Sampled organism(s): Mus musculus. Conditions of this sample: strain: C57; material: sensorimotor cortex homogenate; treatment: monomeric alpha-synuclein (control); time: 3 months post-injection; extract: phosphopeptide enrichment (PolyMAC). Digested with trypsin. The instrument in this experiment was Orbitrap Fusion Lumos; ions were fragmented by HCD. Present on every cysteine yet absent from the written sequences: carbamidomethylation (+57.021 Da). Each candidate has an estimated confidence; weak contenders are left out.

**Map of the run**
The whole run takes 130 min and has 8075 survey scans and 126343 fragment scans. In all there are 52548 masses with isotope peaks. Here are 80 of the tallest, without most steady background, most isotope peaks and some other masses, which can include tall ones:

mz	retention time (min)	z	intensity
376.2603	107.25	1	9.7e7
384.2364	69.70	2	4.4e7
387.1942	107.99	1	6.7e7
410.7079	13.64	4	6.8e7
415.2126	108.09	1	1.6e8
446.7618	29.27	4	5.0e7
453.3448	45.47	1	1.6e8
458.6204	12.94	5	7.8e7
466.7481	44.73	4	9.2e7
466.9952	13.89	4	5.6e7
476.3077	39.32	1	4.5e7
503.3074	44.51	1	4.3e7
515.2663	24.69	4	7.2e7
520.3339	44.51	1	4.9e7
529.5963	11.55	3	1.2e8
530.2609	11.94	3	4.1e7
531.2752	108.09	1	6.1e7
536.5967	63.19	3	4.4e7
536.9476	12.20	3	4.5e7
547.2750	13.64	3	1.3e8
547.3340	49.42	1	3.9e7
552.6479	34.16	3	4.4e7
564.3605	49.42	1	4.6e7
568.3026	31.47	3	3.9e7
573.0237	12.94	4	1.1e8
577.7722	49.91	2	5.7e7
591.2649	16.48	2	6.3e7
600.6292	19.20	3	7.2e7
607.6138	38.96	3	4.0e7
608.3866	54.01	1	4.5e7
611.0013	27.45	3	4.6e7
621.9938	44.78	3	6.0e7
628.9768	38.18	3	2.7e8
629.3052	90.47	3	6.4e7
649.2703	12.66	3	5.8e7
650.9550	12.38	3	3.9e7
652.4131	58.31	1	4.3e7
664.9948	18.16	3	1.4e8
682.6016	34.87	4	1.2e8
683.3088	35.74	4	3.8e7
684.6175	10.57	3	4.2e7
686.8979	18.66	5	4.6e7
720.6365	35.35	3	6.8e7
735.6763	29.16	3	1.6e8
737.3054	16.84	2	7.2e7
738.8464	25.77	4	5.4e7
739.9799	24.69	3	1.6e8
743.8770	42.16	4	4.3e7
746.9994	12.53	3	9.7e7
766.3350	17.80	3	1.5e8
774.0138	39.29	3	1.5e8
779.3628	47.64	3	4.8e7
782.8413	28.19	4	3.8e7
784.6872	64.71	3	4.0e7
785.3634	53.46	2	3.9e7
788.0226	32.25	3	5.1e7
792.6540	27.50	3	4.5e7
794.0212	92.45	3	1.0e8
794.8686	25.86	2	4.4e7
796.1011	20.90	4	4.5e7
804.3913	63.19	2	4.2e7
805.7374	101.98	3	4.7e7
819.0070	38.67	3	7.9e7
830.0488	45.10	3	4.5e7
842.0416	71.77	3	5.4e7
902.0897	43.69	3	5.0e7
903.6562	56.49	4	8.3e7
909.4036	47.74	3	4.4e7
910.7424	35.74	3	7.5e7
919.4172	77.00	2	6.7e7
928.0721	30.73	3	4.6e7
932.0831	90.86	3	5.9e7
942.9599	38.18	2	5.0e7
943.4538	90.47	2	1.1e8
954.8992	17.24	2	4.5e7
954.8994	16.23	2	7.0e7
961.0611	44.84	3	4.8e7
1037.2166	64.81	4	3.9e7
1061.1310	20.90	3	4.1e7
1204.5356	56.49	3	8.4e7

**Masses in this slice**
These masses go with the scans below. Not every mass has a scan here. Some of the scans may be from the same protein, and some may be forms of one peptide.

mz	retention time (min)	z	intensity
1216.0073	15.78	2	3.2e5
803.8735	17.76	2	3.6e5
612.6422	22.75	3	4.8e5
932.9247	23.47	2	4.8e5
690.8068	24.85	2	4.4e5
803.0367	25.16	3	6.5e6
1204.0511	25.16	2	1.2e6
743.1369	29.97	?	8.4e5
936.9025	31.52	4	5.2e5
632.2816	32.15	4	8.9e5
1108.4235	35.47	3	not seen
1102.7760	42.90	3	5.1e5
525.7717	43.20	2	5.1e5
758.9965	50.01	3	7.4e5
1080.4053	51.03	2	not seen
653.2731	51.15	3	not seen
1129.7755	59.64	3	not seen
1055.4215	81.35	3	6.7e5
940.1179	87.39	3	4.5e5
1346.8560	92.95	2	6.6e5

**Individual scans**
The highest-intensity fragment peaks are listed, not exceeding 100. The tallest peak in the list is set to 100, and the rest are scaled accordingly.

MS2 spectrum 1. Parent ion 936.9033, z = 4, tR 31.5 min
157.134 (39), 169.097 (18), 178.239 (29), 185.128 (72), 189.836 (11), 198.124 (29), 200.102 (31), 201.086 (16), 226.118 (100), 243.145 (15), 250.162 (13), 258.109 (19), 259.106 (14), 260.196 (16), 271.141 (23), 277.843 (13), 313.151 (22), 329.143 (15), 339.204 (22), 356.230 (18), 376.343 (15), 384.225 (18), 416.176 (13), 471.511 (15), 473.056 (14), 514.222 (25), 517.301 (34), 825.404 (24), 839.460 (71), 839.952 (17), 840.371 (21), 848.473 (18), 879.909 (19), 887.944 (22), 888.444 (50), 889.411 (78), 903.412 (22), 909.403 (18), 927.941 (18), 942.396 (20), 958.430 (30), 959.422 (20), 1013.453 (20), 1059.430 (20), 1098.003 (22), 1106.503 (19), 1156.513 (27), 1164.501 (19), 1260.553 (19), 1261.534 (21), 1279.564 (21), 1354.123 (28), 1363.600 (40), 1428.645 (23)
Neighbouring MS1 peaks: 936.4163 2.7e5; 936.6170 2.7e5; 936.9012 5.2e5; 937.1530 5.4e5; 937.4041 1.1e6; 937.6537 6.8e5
Top candidate: LAAGAESPQPASGNS[+79.9663]PSEDDRSKSAPTS[+79.9663]PCDQELK
Conf.: tentative
Alternatives: LAAGAES[+79.9663]PQPASGNSPSEDDRSKSAPTS[+79.9663]PCDQELK - doubtful; LAAGAESPQPASGNSPSEDDRSKS[+79.9663]APTS[+79.9663]PCDQELK - doubtful; LAAGAESPQPASGNSPS[+79.9663]EDDRSKSAPTS[+79.9663]PCDQELK - doubtful
Positional isomers that this scan does not fully resolve.
From: Protein kinase C epsilon type (Prkce, P16054), if the peptide is right
What each peak is (top candidate): {"260.196": "y2", "517.301": "y4", "889.411": "y7", "514.222": "y13+++", "185.128": "b2", "384.225": "b5", "825.404": "b9", "1059.430": "b21++", "958.430": "y8-H3PO4", "1156.513": "y10-H3PO4", "157.134": "a2", "356.230": "a5", "200.102": "internal AAG", "258.109": "internal GAE", "271.141": "internal AAGA", "313.151": "internal SPQ", "329.143": "internal AGAE"}

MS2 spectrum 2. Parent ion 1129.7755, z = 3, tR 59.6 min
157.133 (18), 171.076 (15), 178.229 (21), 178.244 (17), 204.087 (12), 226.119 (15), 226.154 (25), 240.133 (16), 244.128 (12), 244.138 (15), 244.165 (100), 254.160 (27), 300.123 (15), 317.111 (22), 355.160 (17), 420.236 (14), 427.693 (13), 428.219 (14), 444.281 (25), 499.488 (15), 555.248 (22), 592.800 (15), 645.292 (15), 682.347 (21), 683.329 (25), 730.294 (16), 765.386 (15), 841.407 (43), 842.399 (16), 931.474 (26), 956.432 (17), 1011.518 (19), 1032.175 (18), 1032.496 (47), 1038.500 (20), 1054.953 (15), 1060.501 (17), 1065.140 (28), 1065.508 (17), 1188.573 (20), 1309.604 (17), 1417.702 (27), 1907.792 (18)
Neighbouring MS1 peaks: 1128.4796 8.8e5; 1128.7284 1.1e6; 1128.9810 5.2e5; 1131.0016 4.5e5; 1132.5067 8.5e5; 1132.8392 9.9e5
Top candidate: none found

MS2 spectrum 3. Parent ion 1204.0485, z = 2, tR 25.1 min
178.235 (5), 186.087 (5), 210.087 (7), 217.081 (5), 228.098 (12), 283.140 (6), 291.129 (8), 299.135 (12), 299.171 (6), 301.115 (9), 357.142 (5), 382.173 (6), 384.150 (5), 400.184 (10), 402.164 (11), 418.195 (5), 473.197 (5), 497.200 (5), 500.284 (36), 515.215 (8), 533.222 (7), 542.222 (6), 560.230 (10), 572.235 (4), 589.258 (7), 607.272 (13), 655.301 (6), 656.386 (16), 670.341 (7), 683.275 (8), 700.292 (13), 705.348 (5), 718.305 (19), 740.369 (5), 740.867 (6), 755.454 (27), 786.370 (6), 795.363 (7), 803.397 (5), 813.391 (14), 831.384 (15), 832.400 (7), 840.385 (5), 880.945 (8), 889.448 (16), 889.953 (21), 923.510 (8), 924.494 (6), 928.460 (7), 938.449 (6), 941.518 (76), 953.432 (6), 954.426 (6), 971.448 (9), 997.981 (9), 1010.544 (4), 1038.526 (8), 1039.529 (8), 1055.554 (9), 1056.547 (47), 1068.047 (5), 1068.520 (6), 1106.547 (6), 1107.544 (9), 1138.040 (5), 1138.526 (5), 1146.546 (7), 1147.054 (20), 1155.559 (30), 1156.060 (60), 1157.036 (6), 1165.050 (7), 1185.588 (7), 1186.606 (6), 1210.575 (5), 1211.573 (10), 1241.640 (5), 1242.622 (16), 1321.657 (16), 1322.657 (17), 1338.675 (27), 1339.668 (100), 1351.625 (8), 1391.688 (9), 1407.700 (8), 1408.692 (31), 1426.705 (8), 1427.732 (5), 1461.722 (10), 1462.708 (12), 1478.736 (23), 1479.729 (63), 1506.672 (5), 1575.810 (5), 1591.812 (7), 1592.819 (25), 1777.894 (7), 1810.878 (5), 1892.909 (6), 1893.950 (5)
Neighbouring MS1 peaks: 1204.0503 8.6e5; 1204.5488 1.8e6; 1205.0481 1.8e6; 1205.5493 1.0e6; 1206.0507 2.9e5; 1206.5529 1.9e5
Top candidate: ASSATDGQLAS[+79.9663]PGENGEVRPGQAK
Conf.: confident
From: Protein kinase C epsilon type (Prkce, P16054)
What each peak is: {"500.284": "y5", "656.386": "y6", "755.454": "y7", "941.518": "y9", "1055.554": "y10", "1241.640": "y12", "1338.675": "y13", "418.195": "b5", "533.222": "b6", "718.305": "b8", "831.384": "b9", "954.426": "b19++", "923.510": "y9-H2O", "924.494": "y9-NH3", "1038.526": "y10-NH3", "1321.657": "y13-NH3", "1407.700": "y14-H3PO4", "1478.736": "y15-H3PO4", "1591.812": "y16-H3PO4", "228.098": "b3-H2O", "299.135": "b4-H2O", "400.184": "b5-H2O", "515.215": "b6-H2O", "572.235": "b7-H2O", "700.292": "b8-H2O", "971.448": "b11-H3PO4", "803.397": "a9", "283.140": "internal PGQ", "299.171": "internal GQL", "301.115": "internal DGQ", "402.164": "internal TDGQ", "1039.529": "y10-NH3 isotope", "1322.657": "y13-NH3 isotope"}

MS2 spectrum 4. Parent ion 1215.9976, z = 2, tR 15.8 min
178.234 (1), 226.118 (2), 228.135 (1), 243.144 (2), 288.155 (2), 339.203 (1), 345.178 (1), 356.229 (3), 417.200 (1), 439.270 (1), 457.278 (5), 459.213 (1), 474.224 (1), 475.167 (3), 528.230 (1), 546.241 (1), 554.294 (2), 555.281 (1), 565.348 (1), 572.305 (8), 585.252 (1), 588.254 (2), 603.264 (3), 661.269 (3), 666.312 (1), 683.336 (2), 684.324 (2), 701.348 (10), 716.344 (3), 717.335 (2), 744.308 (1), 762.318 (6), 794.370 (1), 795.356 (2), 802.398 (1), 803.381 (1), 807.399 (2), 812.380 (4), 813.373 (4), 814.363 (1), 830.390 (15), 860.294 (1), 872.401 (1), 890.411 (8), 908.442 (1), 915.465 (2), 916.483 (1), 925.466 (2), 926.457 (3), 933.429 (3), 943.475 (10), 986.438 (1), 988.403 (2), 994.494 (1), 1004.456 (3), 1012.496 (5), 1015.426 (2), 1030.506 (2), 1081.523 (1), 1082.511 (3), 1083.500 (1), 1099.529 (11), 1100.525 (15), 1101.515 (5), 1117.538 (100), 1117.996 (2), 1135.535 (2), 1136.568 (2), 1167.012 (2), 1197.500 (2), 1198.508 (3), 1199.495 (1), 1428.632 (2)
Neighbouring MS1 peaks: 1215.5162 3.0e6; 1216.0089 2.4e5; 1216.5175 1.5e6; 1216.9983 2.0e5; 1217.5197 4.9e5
Top candidate: LAAGAES[+79.9663]PQPASGNS[+79.9663]PSEDDRSK
Conf.: tentative
Alternatives: LAAGAES[+79.9663]PQPAS[+79.9663]GNSPSEDDRSK - doubtful
Positional isomers that this scan does not fully resolve.
From: Protein kinase C epsilon type (Prkce, P16054), if the peptide is right
What each peak is (top candidate): {"933.429": "y8", "603.264": "y5-NH3", "1428.632": "y14-H3PO4", "807.399": "b9-H3PO4", "1199.495": "b13-H2O", "1167.012": "parent-H3PO4++"}

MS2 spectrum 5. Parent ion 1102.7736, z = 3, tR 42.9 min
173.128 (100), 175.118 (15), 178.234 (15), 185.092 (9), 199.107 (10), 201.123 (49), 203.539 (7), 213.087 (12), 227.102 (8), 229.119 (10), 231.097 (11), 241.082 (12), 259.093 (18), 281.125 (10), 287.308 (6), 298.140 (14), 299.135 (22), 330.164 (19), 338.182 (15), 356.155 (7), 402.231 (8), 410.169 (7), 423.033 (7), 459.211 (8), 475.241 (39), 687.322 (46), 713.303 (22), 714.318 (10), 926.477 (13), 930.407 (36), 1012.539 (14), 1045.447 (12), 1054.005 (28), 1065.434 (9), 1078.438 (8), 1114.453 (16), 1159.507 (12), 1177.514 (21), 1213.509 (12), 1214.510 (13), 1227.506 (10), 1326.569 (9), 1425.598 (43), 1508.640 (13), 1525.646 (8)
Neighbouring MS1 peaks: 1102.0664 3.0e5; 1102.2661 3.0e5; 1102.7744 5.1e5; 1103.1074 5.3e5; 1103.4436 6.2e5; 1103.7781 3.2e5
Top candidate: TVEEPSNPEASSSTSVT[+79.9663]PDVS[+79.9663]DNEPDHYR
Conf.: doubtful
Alternatives: TVEEPS[+79.9663]NPEASSSTSVTPDVS[+79.9663]DNEPDHYR - doubtful; TVEEPSNPEASSSTS[+79.9663]VTPDVS[+79.9663]DNEPDHYR - doubtful; TVEEPSNPEAS[+79.9663]SSTSVTPDVS[+79.9663]DNEPDHYR - doubtful
Positional isomers that this scan does not fully resolve.
From: Phosphatidylinositol 3,4,5-trisphosphate 3-phosphatase and dual-specificity protein phosphatase PTEN (Pten, Q3UUN5), if the peptide is right
What each peak is (top candidate): {"175.118": "y1", "338.182": "y2", "475.241": "y3", "687.322": "y5", "930.407": "y7", "1045.447": "y8", "201.123": "b2", "330.164": "b3", "459.211": "b4", "1114.453": "y9-H3PO4", "1213.509": "y10-H3PO4", "1425.598": "y12-H3PO4", "713.303": "y12-H3PO4++", "173.128": "a2", "185.092": "internal PS", "199.107": "internal EP-CO", "213.087": "internal PD", "227.102": "internal EP", "229.119": "internal VE", "231.097": "internal EE-CO", "241.082": "internal EE-H2O", "259.093": "internal EE", "281.125": "internal PSN-H2O", "298.140": "internal PEA", "299.135": "internal PSN", "1214.510": "y10-H3PO4 isotope"}

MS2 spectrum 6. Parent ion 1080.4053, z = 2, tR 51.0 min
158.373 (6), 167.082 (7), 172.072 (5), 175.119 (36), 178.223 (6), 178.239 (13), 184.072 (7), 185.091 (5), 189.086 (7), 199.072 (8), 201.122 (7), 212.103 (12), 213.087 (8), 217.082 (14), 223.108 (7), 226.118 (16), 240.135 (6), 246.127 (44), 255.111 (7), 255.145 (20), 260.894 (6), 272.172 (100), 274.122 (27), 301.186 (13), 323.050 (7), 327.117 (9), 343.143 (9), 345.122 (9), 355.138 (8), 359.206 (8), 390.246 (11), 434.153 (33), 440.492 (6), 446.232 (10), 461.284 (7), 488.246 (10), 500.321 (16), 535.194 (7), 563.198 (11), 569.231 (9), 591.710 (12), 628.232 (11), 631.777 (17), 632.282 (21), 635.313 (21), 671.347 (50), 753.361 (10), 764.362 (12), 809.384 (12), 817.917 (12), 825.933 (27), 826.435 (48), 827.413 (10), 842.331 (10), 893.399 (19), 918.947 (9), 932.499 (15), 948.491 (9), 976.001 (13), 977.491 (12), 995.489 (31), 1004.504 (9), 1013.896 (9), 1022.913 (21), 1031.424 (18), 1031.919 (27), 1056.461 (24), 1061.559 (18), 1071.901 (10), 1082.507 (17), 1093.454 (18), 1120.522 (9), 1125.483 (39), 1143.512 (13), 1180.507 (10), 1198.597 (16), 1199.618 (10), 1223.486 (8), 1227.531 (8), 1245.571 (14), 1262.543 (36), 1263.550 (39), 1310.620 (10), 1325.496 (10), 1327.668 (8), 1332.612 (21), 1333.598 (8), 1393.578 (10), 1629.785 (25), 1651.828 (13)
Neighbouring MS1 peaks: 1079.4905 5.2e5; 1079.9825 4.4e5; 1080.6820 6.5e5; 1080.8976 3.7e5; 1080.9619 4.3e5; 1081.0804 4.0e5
Top candidate: ESYSDSMHS[+79.9663]YEEFSEPR
Conf.: confident
From: Protein unc-13 homolog A (Unc13a, Q4KUS2)
What each peak is: {"175.119": "y1", "272.172": "y2", "488.246": "y4", "635.313": "y5", "764.362": "y6", "893.399": "y7", "1056.461": "y8", "217.082": "b2", "255.145": "y2-NH3", "1125.483": "y9-H3PO4", "1262.543": "y10-H3PO4", "631.777": "y10-H3PO4++", "1393.578": "y11-H3PO4", "199.072": "b2-H2O", "189.086": "a2", "632.282": "y10-H3PO4++ isotope", "1263.550": "y10-H3PO4 isotope"}

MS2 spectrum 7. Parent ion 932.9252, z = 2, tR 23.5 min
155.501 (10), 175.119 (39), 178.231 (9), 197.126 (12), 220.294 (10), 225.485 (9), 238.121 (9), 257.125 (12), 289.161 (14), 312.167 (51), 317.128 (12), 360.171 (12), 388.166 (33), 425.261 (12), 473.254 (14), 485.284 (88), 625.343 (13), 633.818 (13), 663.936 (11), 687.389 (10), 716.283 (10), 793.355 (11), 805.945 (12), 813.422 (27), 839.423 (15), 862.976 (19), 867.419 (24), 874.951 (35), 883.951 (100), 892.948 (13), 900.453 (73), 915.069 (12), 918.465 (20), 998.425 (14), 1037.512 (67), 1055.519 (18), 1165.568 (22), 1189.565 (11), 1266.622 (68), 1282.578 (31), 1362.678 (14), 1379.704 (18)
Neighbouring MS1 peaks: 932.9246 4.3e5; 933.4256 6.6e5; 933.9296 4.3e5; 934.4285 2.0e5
Top candidate: AGAGMITQHSSTAS[+79.9663]PVNR
Conf.: confident
From: SAFB-like transcription modulator (Sltm, Q8CH25)
What each peak is: {"175.119": "y1", "289.161": "y2", "485.284": "y4", "998.425": "y9", "257.125": "b4", "388.166": "b5", "867.419": "b9", "625.343": "y6-H3PO4", "813.422": "y8-H3PO4", "900.453": "y9-H3PO4", "1037.512": "y10-H3PO4", "1165.568": "y11-H3PO4", "1266.622": "y12-H3PO4", "633.818": "y12-H3PO4++", "1379.704": "y13-H3PO4", "1282.578": "b14-H3PO4", "360.171": "a5", "839.423": "a9", "317.128": "internal GAGM"}

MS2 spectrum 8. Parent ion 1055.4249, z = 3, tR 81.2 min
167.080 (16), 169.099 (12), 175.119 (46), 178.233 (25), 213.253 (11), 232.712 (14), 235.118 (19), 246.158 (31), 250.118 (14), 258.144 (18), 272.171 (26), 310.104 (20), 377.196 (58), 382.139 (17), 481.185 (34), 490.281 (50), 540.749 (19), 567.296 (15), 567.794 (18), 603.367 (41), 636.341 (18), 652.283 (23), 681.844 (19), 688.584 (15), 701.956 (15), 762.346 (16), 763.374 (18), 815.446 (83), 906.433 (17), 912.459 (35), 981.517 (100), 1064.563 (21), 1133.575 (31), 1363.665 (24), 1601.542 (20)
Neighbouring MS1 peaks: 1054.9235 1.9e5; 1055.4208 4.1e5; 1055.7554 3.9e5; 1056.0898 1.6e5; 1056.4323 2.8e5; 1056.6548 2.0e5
Top candidate: DMPHPLAGS[+79.9663]SSEEAVGGDST[+79.9663]PS[+79.9663]PDLLMAR
Conf.: doubtful
Alternatives: DMPHPLAGSSSEEAVGGDS[+79.9663]T[+79.9663]PS[+79.9663]PDLLMAR - doubtful; DMPHPLAGSSS[+79.9663]EEAVGGDST[+79.9663]PS[+79.9663]PDLLMAR - doubtful; DMPHPLAGSS[+79.9663]SEEAVGGDST[+79.9663]PS[+79.9663]PDLLMAR - doubtful
Positional isomers that this scan does not fully resolve.
From: Sorting nexin-30 (Snx30, Q8CE50), if the peptide is right
What each peak is (top candidate): {"175.119": "y1", "246.158": "y2", "377.196": "y3", "490.281": "y4", "603.367": "y5", "815.446": "y7", "481.185": "b4", "981.517": "y9-H3PO4", "235.118": "internal PH"}

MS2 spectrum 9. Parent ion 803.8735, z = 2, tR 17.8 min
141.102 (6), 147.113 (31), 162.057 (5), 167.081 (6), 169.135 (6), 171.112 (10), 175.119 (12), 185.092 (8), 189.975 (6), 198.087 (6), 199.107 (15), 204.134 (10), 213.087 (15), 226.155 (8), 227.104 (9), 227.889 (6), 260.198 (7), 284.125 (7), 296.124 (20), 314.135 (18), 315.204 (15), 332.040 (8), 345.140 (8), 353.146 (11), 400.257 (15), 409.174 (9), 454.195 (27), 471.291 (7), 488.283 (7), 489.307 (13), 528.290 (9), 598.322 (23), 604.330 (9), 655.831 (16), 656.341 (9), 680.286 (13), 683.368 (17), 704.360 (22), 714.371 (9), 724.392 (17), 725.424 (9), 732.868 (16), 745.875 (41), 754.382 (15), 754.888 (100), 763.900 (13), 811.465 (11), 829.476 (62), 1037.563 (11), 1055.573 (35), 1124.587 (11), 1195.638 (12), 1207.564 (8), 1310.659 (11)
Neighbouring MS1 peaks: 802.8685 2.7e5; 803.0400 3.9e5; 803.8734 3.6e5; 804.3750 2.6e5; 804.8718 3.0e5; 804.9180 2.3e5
Top candidate: TPDAS[+79.9663]PEPKDQTLK
Conf.: confident
From: 26S proteasome non-ATPase regulatory subunit 1 (Psmd1, Q3TXS7)
What each peak is: {"147.113": "y1", "260.198": "y2", "489.307": "y4", "604.330": "y5", "829.476": "y7", "1055.573": "y9", "528.290": "y9++", "199.107": "b2", "314.135": "b3", "471.291": "y4-H2O", "811.465": "y7-H2O", "1037.563": "y9-H2O", "1124.587": "y10-H3PO4", "1195.638": "y11-H3PO4", "598.322": "y11-H3PO4++", "1310.659": "y12-H3PO4", "655.831": "y12-H3PO4++", "704.360": "y13-H3PO4++", "296.124": "b3-H2O", "454.195": "b5-H3PO4", "680.286": "b7-H3PO4", "171.112": "a2", "754.888": "parent-H3PO4++", "185.092": "internal PD-CO", "213.087": "internal PD", "226.155": "internal PK", "227.104": "internal PE", "284.125": "internal PDA", "345.140": "internal DQT", "683.368": "internal PKDQTL"}

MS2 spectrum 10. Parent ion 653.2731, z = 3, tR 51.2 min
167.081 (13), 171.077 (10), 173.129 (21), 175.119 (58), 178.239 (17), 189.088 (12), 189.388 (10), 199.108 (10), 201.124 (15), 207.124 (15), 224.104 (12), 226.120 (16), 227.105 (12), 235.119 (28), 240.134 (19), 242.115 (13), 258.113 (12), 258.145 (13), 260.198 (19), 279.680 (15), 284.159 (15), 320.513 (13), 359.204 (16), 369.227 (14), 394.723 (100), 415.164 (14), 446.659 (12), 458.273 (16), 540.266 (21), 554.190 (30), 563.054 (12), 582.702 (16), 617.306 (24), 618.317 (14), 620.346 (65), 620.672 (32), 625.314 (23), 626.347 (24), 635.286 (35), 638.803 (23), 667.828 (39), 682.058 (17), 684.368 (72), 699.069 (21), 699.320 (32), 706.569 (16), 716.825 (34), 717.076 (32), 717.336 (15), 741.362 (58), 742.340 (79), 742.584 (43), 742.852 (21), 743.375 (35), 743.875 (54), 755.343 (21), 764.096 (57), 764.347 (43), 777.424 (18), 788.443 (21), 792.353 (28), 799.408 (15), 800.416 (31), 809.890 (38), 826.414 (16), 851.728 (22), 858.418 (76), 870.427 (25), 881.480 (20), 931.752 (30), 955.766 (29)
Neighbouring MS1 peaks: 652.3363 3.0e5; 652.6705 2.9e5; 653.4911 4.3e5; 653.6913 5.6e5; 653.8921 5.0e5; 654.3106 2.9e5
Top candidate: GS[+79.9663]YSFDDHVADPEVPSR
Conf.: doubtful
Alternatives: GSYS[+79.9663]FDDHVADPEVPSR - doubtful; GSY[+79.9663]SFDDHVADPEVPSR - doubtful
Positional isomers that this scan does not fully resolve.
From: Transcription factor HIVEP3 (Hivep3, A2A884)
What each peak is (top candidate): {"175.119": "y1", "359.204": "y3", "458.273": "y4", "684.368": "y6", "870.427": "y8", "742.340": "y13++"}

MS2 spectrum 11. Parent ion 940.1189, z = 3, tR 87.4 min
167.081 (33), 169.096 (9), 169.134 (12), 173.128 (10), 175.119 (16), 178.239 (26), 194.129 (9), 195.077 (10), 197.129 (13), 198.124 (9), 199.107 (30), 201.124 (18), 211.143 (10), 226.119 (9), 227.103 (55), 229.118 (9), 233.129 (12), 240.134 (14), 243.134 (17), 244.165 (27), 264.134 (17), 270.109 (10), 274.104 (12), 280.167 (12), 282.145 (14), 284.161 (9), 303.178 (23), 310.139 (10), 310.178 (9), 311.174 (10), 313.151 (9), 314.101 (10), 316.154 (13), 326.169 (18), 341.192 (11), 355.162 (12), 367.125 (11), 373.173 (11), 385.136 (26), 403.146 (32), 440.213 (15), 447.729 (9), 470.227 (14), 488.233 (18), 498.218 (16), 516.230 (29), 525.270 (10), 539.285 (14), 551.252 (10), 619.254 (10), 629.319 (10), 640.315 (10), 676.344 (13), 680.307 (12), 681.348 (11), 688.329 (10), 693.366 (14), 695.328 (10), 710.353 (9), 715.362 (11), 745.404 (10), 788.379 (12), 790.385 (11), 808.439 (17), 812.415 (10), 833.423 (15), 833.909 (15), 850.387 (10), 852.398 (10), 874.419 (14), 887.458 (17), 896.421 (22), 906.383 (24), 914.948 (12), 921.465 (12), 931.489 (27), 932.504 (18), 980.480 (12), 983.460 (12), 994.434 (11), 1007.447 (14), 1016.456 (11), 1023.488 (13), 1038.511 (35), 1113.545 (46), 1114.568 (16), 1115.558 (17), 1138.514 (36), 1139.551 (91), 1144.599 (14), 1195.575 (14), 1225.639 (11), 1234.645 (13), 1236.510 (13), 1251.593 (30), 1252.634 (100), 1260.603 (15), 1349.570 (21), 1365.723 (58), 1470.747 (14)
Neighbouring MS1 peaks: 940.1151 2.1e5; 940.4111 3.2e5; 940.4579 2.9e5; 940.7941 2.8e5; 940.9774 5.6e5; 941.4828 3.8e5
Top candidate: S[+79.9663]PRPSSVDSQDLPEVNVGDTVAMLPK
Conf.: tentative
Alternatives: SPRPSS[+79.9663]VDSQDLPEVNVGDTVAMLPK - doubtful; SPRPS[+79.9663]SVDSQDLPEVNVGDTVAMLPK - doubtful
Positional isomers that this scan does not fully resolve.
From: Protein FAM131A (Fam131a, Q8BWU3)
What each peak is (top candidate): {"244.165": "y2", "280.167": "y5++", "931.489": "y9", "1144.599": "y11", "1349.570": "b12", "167.081": "b2-H3PO4", "403.146": "b3-H2O", "693.366": "b7-H3PO4", "1023.488": "b10-H3PO4", "1138.514": "b11-H3PO4", "1251.593": "b12-H3PO4"}
Likely interfering peptide: EASDIILTDDNFTSIVK [z=2] - b5 516.230, y9 1038.511, y10 1139.551, y11 1252.634, y12 1365.723

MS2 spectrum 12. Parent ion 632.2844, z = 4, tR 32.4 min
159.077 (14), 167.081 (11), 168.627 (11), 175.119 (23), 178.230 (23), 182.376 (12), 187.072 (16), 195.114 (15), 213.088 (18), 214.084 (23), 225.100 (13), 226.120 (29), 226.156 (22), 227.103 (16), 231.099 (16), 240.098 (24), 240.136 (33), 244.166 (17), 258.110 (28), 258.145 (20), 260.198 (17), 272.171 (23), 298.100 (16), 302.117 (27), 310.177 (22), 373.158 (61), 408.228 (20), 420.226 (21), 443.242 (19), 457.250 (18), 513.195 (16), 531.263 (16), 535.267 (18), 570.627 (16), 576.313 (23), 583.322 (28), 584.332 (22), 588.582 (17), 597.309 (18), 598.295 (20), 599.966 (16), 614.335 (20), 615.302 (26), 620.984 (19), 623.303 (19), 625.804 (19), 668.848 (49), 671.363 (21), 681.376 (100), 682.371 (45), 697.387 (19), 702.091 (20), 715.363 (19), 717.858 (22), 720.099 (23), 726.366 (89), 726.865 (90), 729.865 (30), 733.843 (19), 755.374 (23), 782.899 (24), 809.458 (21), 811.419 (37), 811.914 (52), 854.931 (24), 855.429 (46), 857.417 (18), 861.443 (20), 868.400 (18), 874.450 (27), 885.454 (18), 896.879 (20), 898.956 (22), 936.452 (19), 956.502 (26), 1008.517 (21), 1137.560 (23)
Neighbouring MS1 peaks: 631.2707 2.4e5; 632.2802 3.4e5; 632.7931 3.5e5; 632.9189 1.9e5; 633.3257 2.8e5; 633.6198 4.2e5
Top candidate: ST[+79.9663]SSGETSSGLDADGHFKPSPQPR as its M+1 isotope
Conf.: doubtful
Alternatives: S[+79.9663]TSSGETSSGLDADGHFKPSPQPR as its M+1 isotope - doubtful; STS[+79.9663]SGETSSGLDADGHFKPSPQPR as its M+1 isotope - doubtful; STSS[+79.9663]GETSSGLDADGHFKPSPQPR as its M+1 isotope - doubtful
Positional isomers that this scan does not fully resolve.
From: Microtubule-associated protein 9 (Map9, Q3TRR0), if the peptide is right
What each peak is (top candidate): {"175.119": "y1", "272.171": "y2", "681.376": "y6", "809.458": "y7", "668.848": "y12++", "726.366": "y13++", "782.899": "y14++", "811.419": "y15++", "854.931": "y16++", "717.858": "y13-NH3++", "258.110": "b3-H3PO4", "240.136": "internal SGL-H2O", "258.145": "internal SGL", "726.865": "y13++ isotope", "811.914": "y15++ isotope", "855.429": "y16++ isotope"}

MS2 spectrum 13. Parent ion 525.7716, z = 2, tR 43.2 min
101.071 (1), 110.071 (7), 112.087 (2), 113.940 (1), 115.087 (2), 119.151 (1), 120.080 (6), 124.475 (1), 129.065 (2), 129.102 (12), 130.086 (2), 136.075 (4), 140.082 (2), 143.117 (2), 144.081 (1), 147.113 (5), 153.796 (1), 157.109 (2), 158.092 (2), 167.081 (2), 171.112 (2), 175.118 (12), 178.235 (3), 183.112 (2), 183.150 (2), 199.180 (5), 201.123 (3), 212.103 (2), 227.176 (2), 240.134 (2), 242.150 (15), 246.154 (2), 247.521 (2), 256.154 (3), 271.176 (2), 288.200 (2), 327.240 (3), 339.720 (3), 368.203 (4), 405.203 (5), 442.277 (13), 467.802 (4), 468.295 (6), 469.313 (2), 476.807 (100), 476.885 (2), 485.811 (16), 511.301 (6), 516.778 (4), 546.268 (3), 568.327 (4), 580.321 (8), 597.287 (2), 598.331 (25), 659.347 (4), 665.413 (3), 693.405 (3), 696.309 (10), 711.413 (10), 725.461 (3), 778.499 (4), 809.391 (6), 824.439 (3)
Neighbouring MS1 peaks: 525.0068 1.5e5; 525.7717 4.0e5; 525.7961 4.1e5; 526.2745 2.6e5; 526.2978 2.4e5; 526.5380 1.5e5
Top candidate: AGLLSS[+79.9663]PVAR
Conf.: confident
From: Voltage-dependent T-type calcium channel subunit alpha (Cacna1g, Q5SUF7)
What each peak is: {"175.118": "y1", "246.154": "y2", "442.277": "y4", "696.309": "y6", "809.391": "y7", "405.203": "y7++", "129.065": "b2", "242.150": "b3", "157.109": "y1-H2O", "158.092": "y1-NH3", "511.301": "y5-H3PO4", "256.154": "y5-H3PO4++", "598.331": "y6-H3PO4", "711.413": "y7-H3PO4", "101.071": "a2", "112.087": "Imm-R-NH3"}

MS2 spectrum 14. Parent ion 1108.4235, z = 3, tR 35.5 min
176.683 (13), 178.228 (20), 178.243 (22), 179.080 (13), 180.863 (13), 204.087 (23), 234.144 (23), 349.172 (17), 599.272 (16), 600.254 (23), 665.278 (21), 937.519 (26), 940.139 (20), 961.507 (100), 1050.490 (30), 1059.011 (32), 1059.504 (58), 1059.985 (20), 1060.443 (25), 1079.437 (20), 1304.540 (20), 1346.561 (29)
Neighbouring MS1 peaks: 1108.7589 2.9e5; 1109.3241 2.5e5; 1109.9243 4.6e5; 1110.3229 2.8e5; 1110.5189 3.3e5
Top candidate: GYGHGQGSYSSYSNSYNS[+79.9663]PGGGGGSDYSYDSK as its M+1 isotope
Conf.: doubtful
Alternatives: GYGHGQGS[+79.9663]YSSYSNSYNSPGGGGGSDYSYDSK as its M+1 isotope - doubtful; GYGHGQGSYS[+79.9663]SYSNSYNSPGGGGGSDYSYDSK as its M+1 isotope - doubtful
Positional isomers that this scan does not fully resolve.
From: Interleukin enhancer-binding factor 3 (Ilf3, Q9Z1X4), if the peptide is right
What each peak is (top candidate): {"234.144": "y2", "349.172": "y3", "599.272": "y5", "1346.561": "y14", "600.254": "b6", "1060.443": "y10-H2O", "665.278": "y14-NH3++"}

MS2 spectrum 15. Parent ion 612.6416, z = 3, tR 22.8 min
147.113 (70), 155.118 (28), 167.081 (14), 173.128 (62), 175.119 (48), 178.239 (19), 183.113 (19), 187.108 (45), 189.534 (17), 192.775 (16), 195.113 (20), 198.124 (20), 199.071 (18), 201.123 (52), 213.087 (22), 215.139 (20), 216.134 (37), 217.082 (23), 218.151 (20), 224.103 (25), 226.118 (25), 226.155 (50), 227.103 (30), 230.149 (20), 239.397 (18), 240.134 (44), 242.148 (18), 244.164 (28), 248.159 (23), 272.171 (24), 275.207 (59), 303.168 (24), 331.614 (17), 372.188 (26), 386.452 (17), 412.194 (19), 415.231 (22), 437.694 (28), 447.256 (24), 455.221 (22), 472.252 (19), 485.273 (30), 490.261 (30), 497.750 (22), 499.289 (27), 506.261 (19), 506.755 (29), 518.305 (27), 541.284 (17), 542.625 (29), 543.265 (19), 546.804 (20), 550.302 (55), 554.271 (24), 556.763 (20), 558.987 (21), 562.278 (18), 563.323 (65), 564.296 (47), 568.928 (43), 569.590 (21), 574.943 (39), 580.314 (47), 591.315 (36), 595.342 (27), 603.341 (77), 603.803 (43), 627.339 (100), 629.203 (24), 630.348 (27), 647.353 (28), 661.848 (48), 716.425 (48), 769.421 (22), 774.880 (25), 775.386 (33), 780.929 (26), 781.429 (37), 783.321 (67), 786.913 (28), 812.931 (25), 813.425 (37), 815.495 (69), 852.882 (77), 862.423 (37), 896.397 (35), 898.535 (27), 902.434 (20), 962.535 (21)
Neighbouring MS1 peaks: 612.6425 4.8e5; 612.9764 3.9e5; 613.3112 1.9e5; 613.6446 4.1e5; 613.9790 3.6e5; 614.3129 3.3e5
Top candidate: ISSKS[+79.9663]PGHM[+15.9949]VILNQTK
Conf.: confident
From: SAFB-like transcription modulator (Sltm, Q8CH25)
What each peak is: {"147.113": "y1", "248.159": "y2", "490.261": "y4", "603.341": "y5", "716.425": "y6", "815.495": "y7", "962.535": "y8", "550.302": "y9++", "627.339": "y11++", "774.880": "y13++", "574.943": "y15+++", "201.123": "b2", "437.694": "b8++", "230.149": "y2-H2O", "472.252": "y4-H2O", "898.535": "y8-CH4SO", "541.284": "y9-H2O++", "661.848": "y12-H3PO4++", "769.421": "y14-H3PO4++", "812.931": "y15-H3PO4++", "183.113": "b2-H2O", "485.273": "b5-H3PO4", "173.128": "a2", "303.168": "internal SSK", "775.386": "y13++ isotope", "813.425": "y15-H3PO4++ isotope"}

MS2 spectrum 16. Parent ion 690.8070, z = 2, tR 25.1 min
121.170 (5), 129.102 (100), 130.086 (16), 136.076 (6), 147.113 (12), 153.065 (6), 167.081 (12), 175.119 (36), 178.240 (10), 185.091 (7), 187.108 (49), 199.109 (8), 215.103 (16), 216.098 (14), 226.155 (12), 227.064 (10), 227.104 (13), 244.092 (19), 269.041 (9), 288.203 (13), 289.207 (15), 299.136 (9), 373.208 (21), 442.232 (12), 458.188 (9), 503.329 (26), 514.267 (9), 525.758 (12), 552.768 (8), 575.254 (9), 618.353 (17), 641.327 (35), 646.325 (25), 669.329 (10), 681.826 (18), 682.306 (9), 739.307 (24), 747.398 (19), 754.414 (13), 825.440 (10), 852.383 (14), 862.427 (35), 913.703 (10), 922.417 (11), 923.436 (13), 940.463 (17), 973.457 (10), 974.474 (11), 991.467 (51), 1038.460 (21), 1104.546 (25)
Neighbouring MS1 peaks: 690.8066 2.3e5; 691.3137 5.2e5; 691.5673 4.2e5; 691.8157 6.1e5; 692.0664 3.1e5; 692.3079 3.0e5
Top candidate: DVQDAIAQS[+79.9663]PEK
Conf.: confident
From: SAFB-like transcription modulator (Sltm, Q8CH25)
What each peak is: {"147.113": "y1", "373.208": "y3", "739.307": "y6", "852.383": "y7", "923.436": "y8", "1038.460": "y9", "215.103": "b2", "458.188": "b4", "129.102": "y1-H2O", "130.086": "y1-NH3", "442.232": "y4-H3PO4", "641.327": "y6-H3PO4", "754.414": "y7-H3PO4", "825.440": "y8-H3PO4", "940.463": "y9-H3PO4", "575.254": "y10-NH3++", "187.108": "a2"}

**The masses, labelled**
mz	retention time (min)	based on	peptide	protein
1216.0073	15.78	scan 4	LAAGAES[+79.9663]PQPASGNS[+79.9663]PSEDDRSK (only a guess)	Prkce, if the peptide is right
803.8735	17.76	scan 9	TPDAS[+79.9663]PEPKDQTLK	Psmd1
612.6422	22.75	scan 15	ISSKS[+79.9663]PGHM[+15.9949]VILNQTK	Sltm
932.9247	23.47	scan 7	AGAGMITQHSSTAS[+79.9663]PVNR	Sltm
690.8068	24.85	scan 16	DVQDAIAQS[+79.9663]PEK	Sltm
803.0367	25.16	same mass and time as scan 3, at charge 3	ASSATDGQLAS[+79.9663]PGENGEVRPGQAK	Prkce
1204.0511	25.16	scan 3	ASSATDGQLAS[+79.9663]PGENGEVRPGQAK	Prkce
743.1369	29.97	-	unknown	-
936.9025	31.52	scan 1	LAAGAESPQPASGNS[+79.9663]PSEDDRSKSAPTS[+79.9663]PCDQELK (only a guess)	Prkce, if the peptide is right
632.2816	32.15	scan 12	ST[+79.9663]SSGETSSGLDADGHFKPSPQPR as its M+1 isotope (only a guess)	Map9, if the peptide is right
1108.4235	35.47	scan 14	GYGHGQGSYSSYSNSYNS[+79.9663]PGGGGGSDYSYDSK as its M+1 isotope (only a guess)	Ilf3, if the peptide is right
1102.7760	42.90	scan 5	TVEEPSNPEASSSTSVT[+79.9663]PDVS[+79.9663]DNEPDHYR (only a guess)	Pten, if the peptide is right
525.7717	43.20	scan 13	AGLLSS[+79.9663]PVAR	Cacna1g
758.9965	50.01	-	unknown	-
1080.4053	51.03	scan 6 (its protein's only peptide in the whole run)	ESYSDSMHS[+79.9663]YEEFSEPR	Unc13a (rests on one peptide)
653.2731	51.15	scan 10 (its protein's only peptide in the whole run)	GS[+79.9663]YSFDDHVADPEVPSR (site uncertain)	Hivep3 (rests on one peptide)
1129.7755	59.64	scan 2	unknown	-
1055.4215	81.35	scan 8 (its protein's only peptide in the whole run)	DMPHPLAGS[+79.9663]SSEEAVGGDST[+79.9663]PS[+79.9663]PDLLMAR (only a guess)	Snx30, if the peptide is right (rests on one peptide)
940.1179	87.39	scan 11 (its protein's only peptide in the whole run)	S[+79.9663]PRPSSVDSQDLPEVNVGDTVAMLPK (site uncertain)	Fam131a (rests on one peptide)
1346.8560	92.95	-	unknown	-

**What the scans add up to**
- Scans 7, 15 and 16: 3 peptides of SAFB-like transcription modulator (Sltm, Q8CH25). These scans cover residues 281-292, 548-563 and 986-1003 of its 1031 residues.